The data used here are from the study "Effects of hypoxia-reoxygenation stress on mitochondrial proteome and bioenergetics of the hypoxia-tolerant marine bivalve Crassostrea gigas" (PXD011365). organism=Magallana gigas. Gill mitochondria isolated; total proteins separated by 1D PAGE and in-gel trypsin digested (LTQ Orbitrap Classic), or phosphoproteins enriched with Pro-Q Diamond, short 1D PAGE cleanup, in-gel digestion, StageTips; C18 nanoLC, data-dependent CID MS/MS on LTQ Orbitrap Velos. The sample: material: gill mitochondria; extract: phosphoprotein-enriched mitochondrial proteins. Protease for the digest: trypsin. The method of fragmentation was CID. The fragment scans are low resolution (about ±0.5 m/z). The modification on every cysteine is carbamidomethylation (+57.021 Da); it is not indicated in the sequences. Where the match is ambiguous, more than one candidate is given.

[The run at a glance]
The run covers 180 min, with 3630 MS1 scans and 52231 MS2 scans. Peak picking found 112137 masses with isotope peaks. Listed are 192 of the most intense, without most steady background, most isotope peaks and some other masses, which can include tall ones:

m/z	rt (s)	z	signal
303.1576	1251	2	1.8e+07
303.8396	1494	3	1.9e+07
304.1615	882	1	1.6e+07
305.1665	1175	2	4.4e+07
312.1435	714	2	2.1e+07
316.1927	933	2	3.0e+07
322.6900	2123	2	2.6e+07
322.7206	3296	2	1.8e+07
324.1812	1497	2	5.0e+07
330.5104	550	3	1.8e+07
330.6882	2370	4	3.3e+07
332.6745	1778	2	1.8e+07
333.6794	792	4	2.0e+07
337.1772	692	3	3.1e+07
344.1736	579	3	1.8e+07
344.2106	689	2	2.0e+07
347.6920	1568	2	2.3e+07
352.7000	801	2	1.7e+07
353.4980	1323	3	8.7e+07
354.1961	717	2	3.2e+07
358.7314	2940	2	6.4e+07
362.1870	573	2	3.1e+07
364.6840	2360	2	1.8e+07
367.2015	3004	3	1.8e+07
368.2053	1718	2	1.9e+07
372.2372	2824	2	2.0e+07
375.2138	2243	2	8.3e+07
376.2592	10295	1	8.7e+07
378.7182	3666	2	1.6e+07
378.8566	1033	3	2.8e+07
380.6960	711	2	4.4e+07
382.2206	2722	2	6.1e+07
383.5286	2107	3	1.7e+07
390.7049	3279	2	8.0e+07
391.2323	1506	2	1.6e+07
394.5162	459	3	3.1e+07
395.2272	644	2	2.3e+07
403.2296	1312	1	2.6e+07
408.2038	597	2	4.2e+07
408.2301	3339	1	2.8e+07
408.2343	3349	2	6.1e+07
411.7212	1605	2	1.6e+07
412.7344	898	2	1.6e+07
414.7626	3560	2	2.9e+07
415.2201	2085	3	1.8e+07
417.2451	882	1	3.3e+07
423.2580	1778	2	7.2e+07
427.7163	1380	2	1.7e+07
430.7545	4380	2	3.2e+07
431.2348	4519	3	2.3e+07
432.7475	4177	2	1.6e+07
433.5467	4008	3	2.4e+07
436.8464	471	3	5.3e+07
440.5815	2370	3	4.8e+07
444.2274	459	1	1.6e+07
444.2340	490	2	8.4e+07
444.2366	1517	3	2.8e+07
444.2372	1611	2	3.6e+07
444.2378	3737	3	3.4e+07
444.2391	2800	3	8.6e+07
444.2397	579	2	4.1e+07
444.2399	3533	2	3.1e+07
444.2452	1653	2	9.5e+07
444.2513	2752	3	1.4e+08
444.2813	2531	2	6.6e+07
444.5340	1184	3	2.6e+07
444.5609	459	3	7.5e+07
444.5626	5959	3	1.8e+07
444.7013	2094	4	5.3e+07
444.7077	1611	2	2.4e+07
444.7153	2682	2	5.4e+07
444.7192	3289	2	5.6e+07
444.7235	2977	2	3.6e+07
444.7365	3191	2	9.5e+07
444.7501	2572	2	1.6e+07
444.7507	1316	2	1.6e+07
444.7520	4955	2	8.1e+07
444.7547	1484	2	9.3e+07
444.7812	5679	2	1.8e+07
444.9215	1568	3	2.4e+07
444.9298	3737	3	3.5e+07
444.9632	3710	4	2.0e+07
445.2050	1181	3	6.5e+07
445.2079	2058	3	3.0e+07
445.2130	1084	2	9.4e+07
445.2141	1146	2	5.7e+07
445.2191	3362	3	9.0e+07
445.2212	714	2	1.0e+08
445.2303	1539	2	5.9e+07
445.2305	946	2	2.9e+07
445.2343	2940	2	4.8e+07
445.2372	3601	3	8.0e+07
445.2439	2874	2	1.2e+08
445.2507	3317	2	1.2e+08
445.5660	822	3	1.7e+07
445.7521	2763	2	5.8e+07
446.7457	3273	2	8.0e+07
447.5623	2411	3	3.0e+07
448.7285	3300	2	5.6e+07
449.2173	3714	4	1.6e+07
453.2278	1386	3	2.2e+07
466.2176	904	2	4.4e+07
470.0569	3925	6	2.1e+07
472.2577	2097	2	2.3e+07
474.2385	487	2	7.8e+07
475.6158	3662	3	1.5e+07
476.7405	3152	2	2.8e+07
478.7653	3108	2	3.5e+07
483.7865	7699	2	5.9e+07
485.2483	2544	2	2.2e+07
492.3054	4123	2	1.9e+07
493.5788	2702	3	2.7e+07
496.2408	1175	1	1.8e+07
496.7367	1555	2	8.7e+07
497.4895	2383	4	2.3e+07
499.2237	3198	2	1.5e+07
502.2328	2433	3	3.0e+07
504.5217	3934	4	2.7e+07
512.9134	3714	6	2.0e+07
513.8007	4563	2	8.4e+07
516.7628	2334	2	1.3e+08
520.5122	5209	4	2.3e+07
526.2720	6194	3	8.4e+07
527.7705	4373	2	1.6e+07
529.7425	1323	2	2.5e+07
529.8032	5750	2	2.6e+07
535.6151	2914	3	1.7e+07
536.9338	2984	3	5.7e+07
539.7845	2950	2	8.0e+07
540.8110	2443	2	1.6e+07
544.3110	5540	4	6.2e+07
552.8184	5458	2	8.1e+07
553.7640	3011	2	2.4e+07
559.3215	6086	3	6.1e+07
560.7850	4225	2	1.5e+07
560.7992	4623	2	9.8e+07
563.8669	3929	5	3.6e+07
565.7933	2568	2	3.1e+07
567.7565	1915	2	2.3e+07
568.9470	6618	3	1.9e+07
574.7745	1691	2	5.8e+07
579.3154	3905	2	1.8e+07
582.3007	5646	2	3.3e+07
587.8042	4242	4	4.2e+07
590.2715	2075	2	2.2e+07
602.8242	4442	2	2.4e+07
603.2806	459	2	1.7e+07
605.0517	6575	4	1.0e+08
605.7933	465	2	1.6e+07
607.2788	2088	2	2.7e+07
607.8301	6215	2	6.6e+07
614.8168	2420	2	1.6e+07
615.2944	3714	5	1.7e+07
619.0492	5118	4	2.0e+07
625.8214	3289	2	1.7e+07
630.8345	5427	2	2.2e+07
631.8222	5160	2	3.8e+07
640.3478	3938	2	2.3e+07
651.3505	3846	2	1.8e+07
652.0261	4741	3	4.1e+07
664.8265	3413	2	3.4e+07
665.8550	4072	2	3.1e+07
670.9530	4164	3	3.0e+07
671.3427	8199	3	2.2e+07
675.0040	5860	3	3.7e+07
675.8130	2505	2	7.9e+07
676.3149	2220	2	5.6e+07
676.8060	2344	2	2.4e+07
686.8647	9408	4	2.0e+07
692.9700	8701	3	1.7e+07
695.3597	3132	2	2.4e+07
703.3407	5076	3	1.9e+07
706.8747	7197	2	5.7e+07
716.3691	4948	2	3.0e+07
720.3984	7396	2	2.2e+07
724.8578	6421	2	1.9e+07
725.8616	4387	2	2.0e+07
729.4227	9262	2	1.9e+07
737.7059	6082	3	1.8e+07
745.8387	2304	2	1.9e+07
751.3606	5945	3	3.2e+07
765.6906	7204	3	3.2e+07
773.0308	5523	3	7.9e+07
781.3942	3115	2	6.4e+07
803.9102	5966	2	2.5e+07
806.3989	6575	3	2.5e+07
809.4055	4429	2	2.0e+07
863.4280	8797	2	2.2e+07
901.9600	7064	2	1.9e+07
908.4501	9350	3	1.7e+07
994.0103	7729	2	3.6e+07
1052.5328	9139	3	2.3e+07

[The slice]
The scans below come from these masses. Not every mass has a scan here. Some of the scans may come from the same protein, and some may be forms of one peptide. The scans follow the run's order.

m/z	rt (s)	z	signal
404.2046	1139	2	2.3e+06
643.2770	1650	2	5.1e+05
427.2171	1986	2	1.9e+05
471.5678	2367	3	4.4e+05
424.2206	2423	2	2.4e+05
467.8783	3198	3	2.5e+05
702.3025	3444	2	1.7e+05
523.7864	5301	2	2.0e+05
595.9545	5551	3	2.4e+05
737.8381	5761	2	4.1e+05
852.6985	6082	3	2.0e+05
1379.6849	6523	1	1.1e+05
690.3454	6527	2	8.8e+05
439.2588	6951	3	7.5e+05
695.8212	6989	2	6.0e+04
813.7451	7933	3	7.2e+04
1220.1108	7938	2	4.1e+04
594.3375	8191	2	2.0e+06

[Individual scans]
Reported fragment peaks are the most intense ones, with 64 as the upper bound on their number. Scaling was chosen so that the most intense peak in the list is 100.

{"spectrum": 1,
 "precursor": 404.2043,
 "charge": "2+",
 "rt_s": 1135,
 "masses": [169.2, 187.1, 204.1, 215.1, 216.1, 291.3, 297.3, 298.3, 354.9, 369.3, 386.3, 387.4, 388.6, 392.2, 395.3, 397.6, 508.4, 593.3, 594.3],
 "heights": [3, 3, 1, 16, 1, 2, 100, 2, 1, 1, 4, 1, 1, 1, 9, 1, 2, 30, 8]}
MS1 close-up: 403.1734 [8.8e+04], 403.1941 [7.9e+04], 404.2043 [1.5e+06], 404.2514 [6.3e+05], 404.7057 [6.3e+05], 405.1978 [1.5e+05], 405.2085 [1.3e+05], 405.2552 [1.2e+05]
Match: VDPGYTR
Posterior probability: 95%
Also possible: none in contention
Source protein: Voltage-dependent calcium channel gamma-5 subunit (CGI_10008416, K1QX73, Magallana gigas)
Ions assigned: 593.3 (y5+) | 297.3 (y5++) | 215.1 (b2+) | 187.1 (a2+) | 395.3 (precursor-H2O++) | 594.3 (y5+ iso1)

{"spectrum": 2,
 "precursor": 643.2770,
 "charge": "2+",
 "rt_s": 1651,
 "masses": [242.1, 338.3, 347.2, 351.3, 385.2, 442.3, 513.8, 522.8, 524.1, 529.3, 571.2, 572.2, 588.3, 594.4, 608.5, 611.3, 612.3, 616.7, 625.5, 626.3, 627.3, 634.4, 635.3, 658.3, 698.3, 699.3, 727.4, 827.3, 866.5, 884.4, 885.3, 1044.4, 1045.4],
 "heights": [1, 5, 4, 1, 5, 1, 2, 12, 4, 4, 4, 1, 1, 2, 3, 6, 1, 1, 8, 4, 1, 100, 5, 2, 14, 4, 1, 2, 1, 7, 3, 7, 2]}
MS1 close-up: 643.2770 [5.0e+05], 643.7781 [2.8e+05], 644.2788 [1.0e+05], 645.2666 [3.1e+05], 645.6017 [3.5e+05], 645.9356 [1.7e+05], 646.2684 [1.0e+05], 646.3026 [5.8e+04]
Match: QICGESSGEYR
Posterior probability: 99%
Also possible: none in contention
Source protein: Lipoma HMGIC fusion partner-like 3 protein (A0A8W8LLZ8, Magallana gigas)
Ions assigned: 338.3 (y2+) | 524.1 (y4+) | 611.3 (y5+) | 698.3 (y6+) | 884.4 (y8+) | 1044.4 (y9+) | 522.8 (y9++) | 242.1 (b2+) | 588.3 (b5+) | 385.2 (b3-NH3+) | 571.2 (b5-NH3+) | 634.4 (precursor-H2O++) | 572.2 (b5-NH3+ iso1) | 612.3 (y5+ iso1) | 699.3 (y6+ iso1) | 885.3 (y8+ iso1) | 1045.4 (y9+ iso1)

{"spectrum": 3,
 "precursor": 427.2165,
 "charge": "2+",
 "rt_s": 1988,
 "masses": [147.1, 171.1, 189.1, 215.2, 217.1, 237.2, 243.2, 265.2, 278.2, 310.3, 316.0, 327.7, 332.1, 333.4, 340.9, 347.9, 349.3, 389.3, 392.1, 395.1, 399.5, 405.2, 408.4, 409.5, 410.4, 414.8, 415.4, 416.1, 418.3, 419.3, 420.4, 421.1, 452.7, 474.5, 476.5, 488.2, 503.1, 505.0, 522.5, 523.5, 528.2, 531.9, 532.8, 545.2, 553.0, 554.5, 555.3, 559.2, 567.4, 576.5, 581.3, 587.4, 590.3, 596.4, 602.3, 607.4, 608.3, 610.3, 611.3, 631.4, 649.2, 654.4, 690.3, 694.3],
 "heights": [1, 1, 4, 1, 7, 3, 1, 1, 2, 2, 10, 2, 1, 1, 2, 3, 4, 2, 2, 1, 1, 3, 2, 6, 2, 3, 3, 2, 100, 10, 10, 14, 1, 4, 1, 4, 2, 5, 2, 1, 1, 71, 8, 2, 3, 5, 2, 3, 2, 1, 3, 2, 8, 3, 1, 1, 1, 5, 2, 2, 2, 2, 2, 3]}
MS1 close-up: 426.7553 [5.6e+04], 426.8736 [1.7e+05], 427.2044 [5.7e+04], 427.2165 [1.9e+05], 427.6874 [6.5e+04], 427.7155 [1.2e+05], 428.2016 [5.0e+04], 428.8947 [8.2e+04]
Match: QASFAAMK
Posterior probability: 98%
Also possible: none in contention
Source protein: Rho GTPase-activating protein 5 (A0A8W8NLA8, Magallana gigas)
Ions assigned: 278.2 (y2+) | 349.3 (y3+) | 567.4 (y5+) | 488.2 (b5-NH3+) | 559.2 (b6-NH3+) | 418.3 (precursor-H2O++)

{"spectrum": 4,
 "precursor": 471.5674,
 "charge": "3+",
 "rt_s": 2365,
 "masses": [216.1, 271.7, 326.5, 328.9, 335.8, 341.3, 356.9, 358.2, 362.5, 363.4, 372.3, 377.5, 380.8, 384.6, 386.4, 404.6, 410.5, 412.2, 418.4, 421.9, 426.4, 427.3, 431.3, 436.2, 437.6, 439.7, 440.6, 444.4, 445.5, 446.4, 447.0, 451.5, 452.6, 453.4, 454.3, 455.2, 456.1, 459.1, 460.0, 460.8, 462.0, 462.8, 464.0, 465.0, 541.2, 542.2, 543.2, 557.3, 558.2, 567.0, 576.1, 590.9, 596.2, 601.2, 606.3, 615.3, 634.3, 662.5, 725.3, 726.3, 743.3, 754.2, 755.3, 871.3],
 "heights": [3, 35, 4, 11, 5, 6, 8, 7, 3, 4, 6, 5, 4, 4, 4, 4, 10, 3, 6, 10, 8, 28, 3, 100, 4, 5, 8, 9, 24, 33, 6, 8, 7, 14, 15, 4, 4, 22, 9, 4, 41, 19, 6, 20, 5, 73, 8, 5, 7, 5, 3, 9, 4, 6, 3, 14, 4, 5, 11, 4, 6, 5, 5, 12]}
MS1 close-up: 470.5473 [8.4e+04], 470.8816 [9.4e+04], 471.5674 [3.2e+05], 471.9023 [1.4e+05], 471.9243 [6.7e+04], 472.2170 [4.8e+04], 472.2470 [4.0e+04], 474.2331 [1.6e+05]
Match: EHVETFQPGVNR
Posterior probability: 25%
Also possible: VSNLQMYDTVSR [10%]
Ions assigned (first sequence): 542.2 (y5+) | 271.7 (y5++) | 335.8 (y6++) | 596.2 (b5+) | 743.3 (b6+) | 372.3 (b6++) | 871.3 (b7+) | 436.2 (b7++) | 725.3 (b6-H2O+) | 427.3 (b7-H2O++ or y4-H2O+) | 543.2 (y5+ iso1) | 726.3 (b6-H2O+ iso1)

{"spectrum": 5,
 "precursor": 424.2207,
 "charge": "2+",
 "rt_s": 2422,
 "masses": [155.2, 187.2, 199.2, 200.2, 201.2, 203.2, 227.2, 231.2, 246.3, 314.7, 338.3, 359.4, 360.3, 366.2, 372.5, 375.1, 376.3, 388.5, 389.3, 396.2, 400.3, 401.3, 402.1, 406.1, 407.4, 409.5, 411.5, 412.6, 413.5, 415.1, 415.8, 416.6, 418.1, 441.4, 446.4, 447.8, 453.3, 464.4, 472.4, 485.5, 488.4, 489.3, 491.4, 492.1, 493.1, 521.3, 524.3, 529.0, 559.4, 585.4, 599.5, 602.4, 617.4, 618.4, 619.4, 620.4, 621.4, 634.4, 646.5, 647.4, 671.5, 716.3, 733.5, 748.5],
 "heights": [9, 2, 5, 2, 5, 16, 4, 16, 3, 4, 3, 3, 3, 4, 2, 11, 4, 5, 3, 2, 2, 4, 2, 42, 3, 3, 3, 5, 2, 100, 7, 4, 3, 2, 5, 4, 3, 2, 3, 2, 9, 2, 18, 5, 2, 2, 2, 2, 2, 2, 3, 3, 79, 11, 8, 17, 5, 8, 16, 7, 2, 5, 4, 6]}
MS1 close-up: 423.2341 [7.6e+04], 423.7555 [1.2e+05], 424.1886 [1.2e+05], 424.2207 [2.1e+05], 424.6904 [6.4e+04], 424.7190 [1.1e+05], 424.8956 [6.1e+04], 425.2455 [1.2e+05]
Match: VMEELAR
Posterior probability: 90%
Also possible: none in contention
Source protein: SPARC/Testican calcium-binding domain-containing protein (A0A8W8LPJ0, Magallana gigas)
Ions assigned: 246.3 (y2+) | 359.4 (y3+) | 488.4 (y4+) | 617.4 (y5+) | 748.5 (y6+) | 375.1 (y6++) | 231.2 (b2+) | 360.3 (b3+) | 602.4 (b5+) | 599.5 (y5-H2O+) | 203.2 (a2+) | 415.1 (precursor-H2O++) | 618.4 (y5+ iso1)

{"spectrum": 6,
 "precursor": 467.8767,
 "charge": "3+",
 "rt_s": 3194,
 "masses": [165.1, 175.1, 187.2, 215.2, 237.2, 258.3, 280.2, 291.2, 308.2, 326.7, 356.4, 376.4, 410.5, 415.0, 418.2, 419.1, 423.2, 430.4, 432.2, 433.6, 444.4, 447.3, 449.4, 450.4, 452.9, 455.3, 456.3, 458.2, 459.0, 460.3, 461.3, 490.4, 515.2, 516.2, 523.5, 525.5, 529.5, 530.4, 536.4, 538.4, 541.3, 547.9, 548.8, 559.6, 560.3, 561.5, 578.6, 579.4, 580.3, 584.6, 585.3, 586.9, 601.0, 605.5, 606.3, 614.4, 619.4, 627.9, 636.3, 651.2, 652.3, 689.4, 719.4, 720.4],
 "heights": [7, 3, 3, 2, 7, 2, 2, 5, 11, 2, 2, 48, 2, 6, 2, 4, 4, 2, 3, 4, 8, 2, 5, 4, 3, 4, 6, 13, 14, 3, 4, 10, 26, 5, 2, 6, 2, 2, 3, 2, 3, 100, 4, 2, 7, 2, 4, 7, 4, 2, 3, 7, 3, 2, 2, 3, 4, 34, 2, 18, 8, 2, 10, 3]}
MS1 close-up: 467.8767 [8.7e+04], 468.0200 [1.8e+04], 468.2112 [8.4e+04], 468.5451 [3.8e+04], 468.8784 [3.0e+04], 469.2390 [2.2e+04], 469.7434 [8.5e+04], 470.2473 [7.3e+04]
Match: FCDLDVHPQDR
Posterior probability: 99%
Also possible: none in contention
Source protein: SPARC/Testican calcium-binding domain-containing protein (A0A8W8LPJ0, Magallana gigas)
Ions assigned: 175.1 (y1+) | 418.2 (y3+) | 515.2 (y4+) | 376.4 (y6++) | 490.4 (y8++) | 547.9 (y9++) | 627.9 (y10++) | 308.2 (b2+) | 423.2 (b3+) | 651.2 (b5+) | 516.2 (y4+ iso1)

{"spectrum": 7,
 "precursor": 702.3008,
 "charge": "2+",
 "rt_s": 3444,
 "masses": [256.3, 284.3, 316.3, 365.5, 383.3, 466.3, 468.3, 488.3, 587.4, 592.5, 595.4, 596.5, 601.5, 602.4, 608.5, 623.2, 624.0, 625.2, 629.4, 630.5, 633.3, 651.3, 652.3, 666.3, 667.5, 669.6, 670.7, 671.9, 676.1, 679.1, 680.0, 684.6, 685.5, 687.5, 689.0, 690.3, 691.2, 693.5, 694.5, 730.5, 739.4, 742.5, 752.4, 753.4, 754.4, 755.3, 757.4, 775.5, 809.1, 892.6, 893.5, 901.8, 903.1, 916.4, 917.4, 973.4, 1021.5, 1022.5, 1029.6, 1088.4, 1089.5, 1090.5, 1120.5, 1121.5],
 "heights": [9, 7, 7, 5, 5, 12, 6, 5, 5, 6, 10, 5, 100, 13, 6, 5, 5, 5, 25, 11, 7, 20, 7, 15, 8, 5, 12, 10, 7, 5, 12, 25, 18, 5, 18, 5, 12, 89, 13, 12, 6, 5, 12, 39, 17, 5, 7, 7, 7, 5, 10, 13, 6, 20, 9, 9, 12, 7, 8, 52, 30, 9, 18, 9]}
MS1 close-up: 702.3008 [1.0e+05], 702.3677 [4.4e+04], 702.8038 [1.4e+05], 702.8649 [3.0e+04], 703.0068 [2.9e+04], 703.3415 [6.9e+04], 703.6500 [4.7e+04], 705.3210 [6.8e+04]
Match: SDLN(+0.98)GYSAETMSK
Posterior probability: 99%
Also possible: none in contention
Source protein: Lipoma HMGIC fusion partner-like 3 protein (A0A8W8LLZ8, Magallana gigas)
Ions assigned: 466.3 (y4+) | 595.4 (y5+) | 666.3 (y6+) | 753.4 (y7+) | 916.4 (y8+) | 973.4 (y9+) | 1088.4 (y10+) | 601.5 (y11++) | 316.3 (b3+) | 488.3 (b5+) | 651.3 (b6+) | 633.3 (b6-H2O+) | 1021.5 (b10-H2O+) | 693.5 (precursor-H2O++) | 596.5 (y5+ iso1) | 652.3 (b6+ iso1) | 754.4 (y7+ iso1) | 917.4 (y8+ iso1) | 1089.5 (y10+ iso1)

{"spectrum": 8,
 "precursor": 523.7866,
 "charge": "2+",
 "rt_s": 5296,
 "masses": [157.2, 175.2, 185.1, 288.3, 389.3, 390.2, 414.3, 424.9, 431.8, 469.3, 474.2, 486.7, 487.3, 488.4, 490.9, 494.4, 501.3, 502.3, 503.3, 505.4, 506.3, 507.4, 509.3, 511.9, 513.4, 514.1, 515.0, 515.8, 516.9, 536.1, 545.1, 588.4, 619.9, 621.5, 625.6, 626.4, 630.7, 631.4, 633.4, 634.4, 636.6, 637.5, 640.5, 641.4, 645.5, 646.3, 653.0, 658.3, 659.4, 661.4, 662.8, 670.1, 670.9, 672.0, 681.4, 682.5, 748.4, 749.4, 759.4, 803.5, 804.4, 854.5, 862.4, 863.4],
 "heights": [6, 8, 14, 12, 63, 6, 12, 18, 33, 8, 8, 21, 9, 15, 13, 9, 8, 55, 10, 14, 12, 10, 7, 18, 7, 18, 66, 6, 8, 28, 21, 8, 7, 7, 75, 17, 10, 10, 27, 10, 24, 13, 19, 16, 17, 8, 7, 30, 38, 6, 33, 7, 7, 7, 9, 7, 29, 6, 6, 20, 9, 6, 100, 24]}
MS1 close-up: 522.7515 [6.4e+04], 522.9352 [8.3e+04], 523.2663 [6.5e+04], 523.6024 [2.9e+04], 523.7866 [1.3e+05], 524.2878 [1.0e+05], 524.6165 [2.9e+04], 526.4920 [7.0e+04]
Match: ALNDMITIR
Posterior probability: 99%
Also possible: none in contention
Source protein: SLIT-ROBO Rho GTPase-activating protein 1 (CGI_10021472, K1Q0J3, Magallana gigas)
Ions assigned: 175.2 (y1+) | 288.3 (y2+) | 389.3 (y3+) | 502.3 (y4+) | 633.4 (y5+) | 748.4 (y6+) | 862.4 (y7+) | 431.8 (y7++) | 488.4 (y8++) | 185.1 (b2+) | 414.3 (b4+) | 545.1 (b5+) | 658.3 (b6+) | 759.4 (b7+) | 854.5 (b8-H2O+) | 515.0 (precursor-H2O++) | 390.2 (y3+ iso1) | 503.3 (y4+ iso1) | 634.4 (y5+ iso1) | 749.4 (y6+ iso1) | 863.4 (y7+ iso1)

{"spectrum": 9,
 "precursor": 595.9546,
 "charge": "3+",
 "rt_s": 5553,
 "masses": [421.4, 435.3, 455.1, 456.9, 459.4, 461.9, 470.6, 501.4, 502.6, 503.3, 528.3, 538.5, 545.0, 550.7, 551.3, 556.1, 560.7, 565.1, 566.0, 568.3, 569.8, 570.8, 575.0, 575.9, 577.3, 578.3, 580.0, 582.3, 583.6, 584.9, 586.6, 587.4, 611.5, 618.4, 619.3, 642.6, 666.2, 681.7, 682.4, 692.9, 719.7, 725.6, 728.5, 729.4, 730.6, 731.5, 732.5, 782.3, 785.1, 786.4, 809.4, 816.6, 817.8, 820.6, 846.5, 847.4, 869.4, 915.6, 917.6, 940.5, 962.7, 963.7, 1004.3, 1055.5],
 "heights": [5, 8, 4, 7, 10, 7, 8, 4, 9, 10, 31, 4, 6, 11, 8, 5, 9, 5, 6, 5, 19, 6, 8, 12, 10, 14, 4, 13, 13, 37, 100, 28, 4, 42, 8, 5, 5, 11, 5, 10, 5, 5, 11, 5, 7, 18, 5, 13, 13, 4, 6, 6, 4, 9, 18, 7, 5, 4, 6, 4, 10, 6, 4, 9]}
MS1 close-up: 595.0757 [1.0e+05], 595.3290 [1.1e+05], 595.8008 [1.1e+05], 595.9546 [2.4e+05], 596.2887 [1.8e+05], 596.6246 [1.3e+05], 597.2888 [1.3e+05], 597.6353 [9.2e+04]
Match: ATDHDEISADIDTALAK
Posterior probability: 99%
Also possible: none in contention
Source protein: SLIT-ROBO Rho GTPase-activating protein 1 (CGI_10021472, K1Q0J3, Magallana gigas)
Ions assigned: 503.3 (y5+) | 618.4 (y6+) | 731.5 (y7+) | 846.5 (y8+) | 917.6 (y9+) | 459.4 (y9++) | 502.6 (y10++) | 681.7 (y13++) | 782.3 (b7+) | 869.4 (b8+) | 435.3 (b8++) | 940.5 (b9+) | 1055.5 (b10+) | 528.3 (b10++) | 584.9 (b11++) | 692.9 (b13++) | 728.5 (b14++) | 785.1 (b15++) | 820.6 (b16++) | 575.9 (b11-H2O++) | 619.3 (y6+ iso1) | 732.5 (y7+ iso1) | 847.4 (y8+ iso1)

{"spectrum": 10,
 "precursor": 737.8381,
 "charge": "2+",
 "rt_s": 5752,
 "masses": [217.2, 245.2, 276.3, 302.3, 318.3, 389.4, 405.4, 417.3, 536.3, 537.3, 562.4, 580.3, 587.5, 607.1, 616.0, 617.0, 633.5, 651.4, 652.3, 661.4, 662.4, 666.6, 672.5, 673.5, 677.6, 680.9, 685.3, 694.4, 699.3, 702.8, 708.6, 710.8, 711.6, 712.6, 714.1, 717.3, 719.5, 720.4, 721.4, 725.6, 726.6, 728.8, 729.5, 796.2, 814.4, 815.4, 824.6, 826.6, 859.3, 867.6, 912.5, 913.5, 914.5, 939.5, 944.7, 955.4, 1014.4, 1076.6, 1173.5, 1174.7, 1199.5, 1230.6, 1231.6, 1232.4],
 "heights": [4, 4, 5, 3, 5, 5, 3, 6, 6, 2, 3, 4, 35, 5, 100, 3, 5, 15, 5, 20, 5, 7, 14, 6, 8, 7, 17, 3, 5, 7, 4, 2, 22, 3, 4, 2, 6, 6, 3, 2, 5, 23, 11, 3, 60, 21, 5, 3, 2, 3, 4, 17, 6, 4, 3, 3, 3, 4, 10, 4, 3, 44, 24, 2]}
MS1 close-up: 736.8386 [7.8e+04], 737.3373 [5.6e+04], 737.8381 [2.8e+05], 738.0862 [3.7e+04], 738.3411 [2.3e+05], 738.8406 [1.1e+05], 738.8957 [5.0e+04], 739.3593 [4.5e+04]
Match: MIGPYVYDMETR
Posterior probability: 99%
Also possible: none in contention
Source protein: Voltage-dependent calcium channel gamma-5 subunit (CGI_10008416, K1QX73, Magallana gigas)
Ions assigned: 276.3 (y2+) | 536.3 (y4+) | 651.4 (y5+) | 814.4 (y6+) | 913.5 (y7+) | 1076.6 (y8+) | 1173.5 (y9+) | 587.5 (y9++) | 1230.6 (y10+) | 616.0 (y10++) | 672.5 (y11++) | 245.2 (b2+) | 302.3 (b3+) | 562.4 (b5+) | 661.4 (b6+) | 939.5 (b8+) | 1199.5 (b10+) | 217.2 (a2+) | 728.8 (precursor-H2O++) | 537.3 (y4+ iso1) | 652.3 (y5+ iso1) | 662.4 (b6+ iso1) | 815.4 (y6+ iso1) | 914.5 (y7+ iso1) | 1174.7 (y9+ iso1) | 1231.6 (y10+ iso1)

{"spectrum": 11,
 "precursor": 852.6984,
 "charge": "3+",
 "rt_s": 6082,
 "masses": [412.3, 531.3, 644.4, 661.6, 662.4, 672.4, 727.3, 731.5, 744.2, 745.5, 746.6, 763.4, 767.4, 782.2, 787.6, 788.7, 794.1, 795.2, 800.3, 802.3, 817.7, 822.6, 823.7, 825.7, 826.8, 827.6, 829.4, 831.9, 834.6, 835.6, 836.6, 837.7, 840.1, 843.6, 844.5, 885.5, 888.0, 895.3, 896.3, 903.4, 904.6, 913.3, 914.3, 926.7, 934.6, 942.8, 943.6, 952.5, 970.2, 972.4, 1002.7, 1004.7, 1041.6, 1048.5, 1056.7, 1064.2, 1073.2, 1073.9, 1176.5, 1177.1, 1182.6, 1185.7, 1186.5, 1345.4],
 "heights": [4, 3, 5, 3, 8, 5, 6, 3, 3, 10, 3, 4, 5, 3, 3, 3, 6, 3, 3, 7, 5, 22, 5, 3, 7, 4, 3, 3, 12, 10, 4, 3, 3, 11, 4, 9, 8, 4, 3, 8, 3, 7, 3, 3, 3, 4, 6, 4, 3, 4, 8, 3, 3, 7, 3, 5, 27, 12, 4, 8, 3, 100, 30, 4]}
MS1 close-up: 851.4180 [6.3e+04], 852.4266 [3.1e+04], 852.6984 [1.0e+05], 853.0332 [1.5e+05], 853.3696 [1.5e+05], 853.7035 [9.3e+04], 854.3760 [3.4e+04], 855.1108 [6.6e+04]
Match: EYMETQMGPDYYYGRPYPQPA
Posterior probability: 99%
Also possible: none in contention
Source protein: Voltage-dependent calcium channel gamma-5 subunit (CGI_10008416, K1QX73, Magallana gigas)
Ions assigned: 412.3 (y4+) | 672.4 (y6+) | 885.5 (y8+) | 1048.5 (y9+) | 745.5 (y12++) | 794.1 (y13++) | 822.6 (y14++) | 888.0 (y15++) | 1002.7 (y17++) | 782.2 (b6+) | 913.3 (b7+) | 1182.6 (b10+) | 1345.4 (b11+) | 1073.2 (b17++) | 1185.7 (b19++) | 895.3 (b7-H2O+) | 914.3 (b7+ iso1)

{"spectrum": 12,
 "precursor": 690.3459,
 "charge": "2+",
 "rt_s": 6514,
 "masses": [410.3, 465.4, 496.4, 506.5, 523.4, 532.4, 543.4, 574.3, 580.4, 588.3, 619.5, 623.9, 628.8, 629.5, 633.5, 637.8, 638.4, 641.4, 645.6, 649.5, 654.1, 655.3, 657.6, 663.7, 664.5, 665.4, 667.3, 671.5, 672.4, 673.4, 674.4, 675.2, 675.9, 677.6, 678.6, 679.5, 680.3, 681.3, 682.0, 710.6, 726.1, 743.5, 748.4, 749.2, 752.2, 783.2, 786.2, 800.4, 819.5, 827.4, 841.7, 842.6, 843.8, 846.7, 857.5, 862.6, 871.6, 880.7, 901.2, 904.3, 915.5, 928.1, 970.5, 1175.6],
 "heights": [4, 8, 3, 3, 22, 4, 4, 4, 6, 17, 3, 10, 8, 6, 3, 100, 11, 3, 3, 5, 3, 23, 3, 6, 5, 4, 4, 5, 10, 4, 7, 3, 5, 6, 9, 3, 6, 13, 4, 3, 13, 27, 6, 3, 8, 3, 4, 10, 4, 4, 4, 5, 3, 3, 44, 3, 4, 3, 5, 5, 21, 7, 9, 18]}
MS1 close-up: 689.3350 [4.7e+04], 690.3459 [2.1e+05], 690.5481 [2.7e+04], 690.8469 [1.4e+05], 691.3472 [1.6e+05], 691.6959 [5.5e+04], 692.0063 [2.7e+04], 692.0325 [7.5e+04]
Match: QLPAIGYGDPYVS
Posterior probability: 99%
Also possible: none in contention
Source protein: Voltage-dependent calcium channel gamma-5 subunit (CGI_10008416, K1QX73, Magallana gigas)
Ions assigned: 465.4 (y4+) | 857.5 (y8+) | 970.5 (y9+) | 410.3 (b4+) | 523.4 (b5+) | 743.5 (b7+) | 915.5 (b9+) | 1175.6 (b11+) | 506.5 (b5-NH3+) | 800.4 (y7+ or b8+) | 681.3 (precursor-H2O++)

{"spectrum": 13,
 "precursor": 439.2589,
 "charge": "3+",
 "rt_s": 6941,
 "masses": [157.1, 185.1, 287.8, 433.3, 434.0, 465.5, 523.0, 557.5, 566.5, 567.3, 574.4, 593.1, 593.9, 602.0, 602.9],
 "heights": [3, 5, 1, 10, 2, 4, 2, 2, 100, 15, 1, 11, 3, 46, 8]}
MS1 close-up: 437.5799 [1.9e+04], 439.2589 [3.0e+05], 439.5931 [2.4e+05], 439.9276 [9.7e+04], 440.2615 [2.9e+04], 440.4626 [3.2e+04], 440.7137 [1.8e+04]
Match: DRDLIIDSLKK
Posterior probability: 60%
Also possible: none in contention
Source protein: Protein kinase domain-containing protein (A0A8W8NDJ4, Magallana gigas), if the peptide is right
Ions assigned: 465.5 (y8++) | 433.3 (precursor-H2O+++)

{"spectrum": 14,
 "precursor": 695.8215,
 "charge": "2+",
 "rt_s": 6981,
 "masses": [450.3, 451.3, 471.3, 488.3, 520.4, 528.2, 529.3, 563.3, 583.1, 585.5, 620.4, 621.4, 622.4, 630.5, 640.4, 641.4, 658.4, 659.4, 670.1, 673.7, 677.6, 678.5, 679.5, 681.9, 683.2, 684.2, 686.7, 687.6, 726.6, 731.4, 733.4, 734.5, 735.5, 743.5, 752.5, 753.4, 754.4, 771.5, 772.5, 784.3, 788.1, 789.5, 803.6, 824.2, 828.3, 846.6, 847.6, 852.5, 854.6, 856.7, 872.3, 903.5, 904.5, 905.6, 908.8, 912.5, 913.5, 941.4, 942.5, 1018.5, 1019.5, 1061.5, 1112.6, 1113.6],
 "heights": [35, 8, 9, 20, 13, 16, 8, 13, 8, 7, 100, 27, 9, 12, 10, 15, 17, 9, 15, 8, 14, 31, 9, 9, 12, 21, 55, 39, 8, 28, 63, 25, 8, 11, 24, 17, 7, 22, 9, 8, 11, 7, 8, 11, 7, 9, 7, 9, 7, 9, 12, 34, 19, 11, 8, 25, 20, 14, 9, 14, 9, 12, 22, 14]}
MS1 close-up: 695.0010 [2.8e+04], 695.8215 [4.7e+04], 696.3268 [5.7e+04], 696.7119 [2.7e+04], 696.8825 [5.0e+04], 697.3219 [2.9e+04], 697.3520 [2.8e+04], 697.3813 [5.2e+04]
Match: WGEDGLLGICDR
Posterior probability: 99%
Also possible: none in contention
Source protein: Mannosylglycerate hydrolase MGH1-like glycoside hydrolase domain-containing protein (CGI_10022349, K1Q1W1, Magallana gigas)
Ions assigned: 450.3 (y3+) | 563.3 (y4+) | 620.4 (y5+) | 733.4 (y6+) | 846.6 (y7+) | 903.5 (y8+) | 1018.5 (y9+) | 488.3 (b4+) | 658.4 (b6+) | 771.5 (b7+) | 640.4 (b6-H2O+) | 686.7 (precursor-H2O++) | 451.3 (y3+ iso1) | 621.4 (y5+ iso1) | 659.4 (b6+ iso1) | 734.5 (y6+ iso1) | 772.5 (b7+ iso1) | 904.5 (y8+ iso1) | 1019.5 (y9+ iso1)

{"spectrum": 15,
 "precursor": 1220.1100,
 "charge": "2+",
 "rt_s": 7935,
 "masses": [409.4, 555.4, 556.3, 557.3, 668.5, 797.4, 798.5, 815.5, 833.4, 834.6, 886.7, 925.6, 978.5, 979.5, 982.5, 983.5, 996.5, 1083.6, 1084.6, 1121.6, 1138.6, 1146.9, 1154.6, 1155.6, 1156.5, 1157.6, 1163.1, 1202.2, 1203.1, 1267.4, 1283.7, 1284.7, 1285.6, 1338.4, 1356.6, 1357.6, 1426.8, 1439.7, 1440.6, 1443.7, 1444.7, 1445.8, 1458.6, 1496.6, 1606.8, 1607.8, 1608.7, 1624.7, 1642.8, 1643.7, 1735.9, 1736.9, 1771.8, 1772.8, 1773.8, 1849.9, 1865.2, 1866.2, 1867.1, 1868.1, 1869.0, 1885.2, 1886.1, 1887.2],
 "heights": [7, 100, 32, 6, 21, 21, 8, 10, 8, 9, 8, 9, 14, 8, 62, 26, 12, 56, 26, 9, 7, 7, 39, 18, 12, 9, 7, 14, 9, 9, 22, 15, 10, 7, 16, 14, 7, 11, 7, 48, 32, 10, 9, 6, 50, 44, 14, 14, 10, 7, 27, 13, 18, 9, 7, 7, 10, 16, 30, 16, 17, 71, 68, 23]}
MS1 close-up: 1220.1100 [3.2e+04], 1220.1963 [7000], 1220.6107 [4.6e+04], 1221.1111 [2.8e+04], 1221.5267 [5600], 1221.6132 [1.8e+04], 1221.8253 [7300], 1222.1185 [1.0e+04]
Match: LFGGSLEEYCEATGQEIPLVVK
Posterior probability: 99%
Also possible: none in contention
Source protein: SLIT-ROBO Rho GTPase-activating protein 1 (CGI_10021472, K1Q0J3, Magallana gigas)
Ions assigned: 555.4 (y5+) | 668.5 (y6+) | 797.4 (y7+) | 925.6 (y8+) | 982.5 (y9+) | 1083.6 (y10+) | 1154.6 (y11+) | 1283.7 (y12+) | 1443.7 (y13+) | 1606.8 (y14+) | 1735.9 (y15+) | 833.4 (b8+) | 996.5 (b9+) | 1285.6 (b11+) | 1356.6 (b12+) | 1642.8 (b15+) | 1771.8 (b16+) | 1426.8 (y13-NH3+) | 815.5 (b8-H2O+) | 978.5 (b9-H2O+) | 1138.6 (b10-H2O+) | 1267.4 (b11-H2O+) | 1338.4 (b12-H2O+) | 1439.7 (b13-H2O+) | 1496.6 (b14-H2O+) | 1624.7 (b15-H2O+) | 556.3 (y5+ iso1) | 798.5 (y7+ iso1) | 979.5 (b9-H2O+ iso1) | 983.5 (y9+ iso1) | 1084.6 (y10+ iso1) | 1155.6 (y11+ iso1) | 1284.7 (y12+ iso1) | 1357.6 (b12+ iso1) | 1444.7 (y13+ iso1) | 1607.8 (y14+ iso1) | 1643.7 (b15+ iso1) | 1736.9 (y15+ iso1) | 1772.8 (b16+ iso1)

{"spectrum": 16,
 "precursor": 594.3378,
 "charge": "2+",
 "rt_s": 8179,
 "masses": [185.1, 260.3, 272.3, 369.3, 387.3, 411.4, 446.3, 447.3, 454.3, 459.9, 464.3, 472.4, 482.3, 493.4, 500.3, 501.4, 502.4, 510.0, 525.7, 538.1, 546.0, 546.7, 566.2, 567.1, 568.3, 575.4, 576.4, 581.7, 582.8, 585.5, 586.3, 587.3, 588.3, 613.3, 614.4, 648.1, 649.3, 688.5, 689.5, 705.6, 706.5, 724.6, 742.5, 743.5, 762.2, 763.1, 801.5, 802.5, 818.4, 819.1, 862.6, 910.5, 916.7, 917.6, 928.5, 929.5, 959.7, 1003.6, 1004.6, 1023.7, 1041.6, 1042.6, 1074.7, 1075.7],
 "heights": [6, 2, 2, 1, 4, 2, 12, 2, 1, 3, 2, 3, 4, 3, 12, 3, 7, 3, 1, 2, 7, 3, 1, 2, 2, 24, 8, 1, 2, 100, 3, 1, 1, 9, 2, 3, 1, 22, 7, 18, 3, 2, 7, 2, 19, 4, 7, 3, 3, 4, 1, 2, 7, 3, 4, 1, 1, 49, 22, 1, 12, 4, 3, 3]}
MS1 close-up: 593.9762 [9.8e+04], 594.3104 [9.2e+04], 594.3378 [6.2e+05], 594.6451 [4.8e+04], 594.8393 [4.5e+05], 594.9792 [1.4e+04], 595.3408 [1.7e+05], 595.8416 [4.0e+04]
Match: DRDLIIDSLK
Posterior probability: 95%
Also possible: none in contention
Source protein: Protein kinase domain-containing protein (A0A8W8NDJ4, Magallana gigas)
Ions assigned: 260.3 (y2+) | 575.4 (y5+) | 688.5 (y6+) | 801.5 (y7+) | 916.7 (y8+) | 272.3 (b2+) | 387.3 (b3+) | 500.3 (b4+) | 613.3 (b5+) | 928.5 (b8+) | 1041.6 (b9+) | 482.3 (b4-H2O+) | 472.4 (a4+) | 585.5 (precursor-H2O++) | 501.4 (b4+ iso1) | 576.4 (y5+ iso1) | 614.4 (b5+ iso1) | 689.5 (y6+ iso1) | 802.5 (y7+ iso1) | 917.6 (y8+ iso1) | 929.5 (b8+ iso1) | 1042.6 (b9+ iso1)

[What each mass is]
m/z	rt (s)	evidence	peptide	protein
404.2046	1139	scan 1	VDPGYTR	Voltage-dependent calcium channel gamma-5 subunit (K1QX73)
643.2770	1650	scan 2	QICGESSGEYR	Lipoma HMGIC fusion partner-like 3 protein (A0A8W8LLZ8)
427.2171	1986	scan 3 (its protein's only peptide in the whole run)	QASFAAMK	Rho GTPase-activating protein 5 (A0A8W8NLA8) (rests on one peptide)
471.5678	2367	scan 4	EHVETFQPGVNR (only a guess)	-
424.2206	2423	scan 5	VMEELAR	SPARC/Testican calcium-binding domain-containing protein (A0A8W8LPJ0)
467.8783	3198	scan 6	FCDLDVHPQDR	SPARC/Testican calcium-binding domain-containing protein (A0A8W8LPJ0)
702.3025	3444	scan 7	SDLN(+0.98)GYSAETMSK	Lipoma HMGIC fusion partner-like 3 protein (A0A8W8LLZ8)
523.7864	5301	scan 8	ALNDMITIR	SLIT-ROBO Rho GTPase-activating protein 1 (K1Q0J3)
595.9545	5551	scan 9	ATDHDEISADIDTALAK	SLIT-ROBO Rho GTPase-activating protein 1 (K1Q0J3)
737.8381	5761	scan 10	MIGPYVYDMETR	Voltage-dependent calcium channel gamma-5 subunit (K1QX73)
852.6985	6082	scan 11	EYMETQMGPDYYYGRPYPQPA	Voltage-dependent calcium channel gamma-5 subunit (K1QX73)
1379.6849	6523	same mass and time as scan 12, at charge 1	QLPAIGYGDPYVS	Voltage-dependent calcium channel gamma-5 subunit (K1QX73)
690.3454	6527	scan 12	QLPAIGYGDPYVS	Voltage-dependent calcium channel gamma-5 subunit (K1QX73)
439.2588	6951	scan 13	DRDLIIDSLKK (uncertain)	Protein kinase domain-containing protein (A0A8W8NDJ4), if the peptide is right
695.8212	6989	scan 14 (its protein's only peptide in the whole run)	WGEDGLLGICDR	Mannosylglycerate hydrolase MGH1-like glycoside hydrolase domain-containing protein (K1Q1W1) (rests on one peptide)
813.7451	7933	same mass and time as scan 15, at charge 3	LFGGSLEEYCEATGQEIPLVVK	SLIT-ROBO Rho GTPase-activating protein 1 (K1Q0J3)
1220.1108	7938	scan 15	LFGGSLEEYCEATGQEIPLVVK	SLIT-ROBO Rho GTPase-activating protein 1 (K1Q0J3)
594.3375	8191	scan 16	DRDLIIDSLK	Protein kinase domain-containing protein (A0A8W8NDJ4)

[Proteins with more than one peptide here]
- Scans 1, 10, 11 and 12: 4 peptides of Voltage-dependent calcium channel gamma-5 subunit (CGI_10008416, K1QX73, Magallana gigas). These scans cover residues 39-45, 242-274 and 276-288 of its 290 residues.
- Scans 2 and 7: 2 peptides of Lipoma HMGIC fusion partner-like 3 protein (A0A8W8LLZ8, Magallana gigas). These scans cover residues 158-168 and 217-229 of its 266 residues.
- Scans 5 and 6: 2 peptides of SPARC/Testican calcium-binding domain-containing protein (A0A8W8LPJ0, Magallana gigas). These scans cover residues 212-218 and 247-257 of its 324 residues.
- Scans 8, 9 and 15: 3 peptides of SLIT-ROBO Rho GTPase-activating protein 1 (CGI_10021472, K1Q0J3, Magallana gigas). These scans cover residues 421-429, 524-545 and 925-941 of its 1154 residues.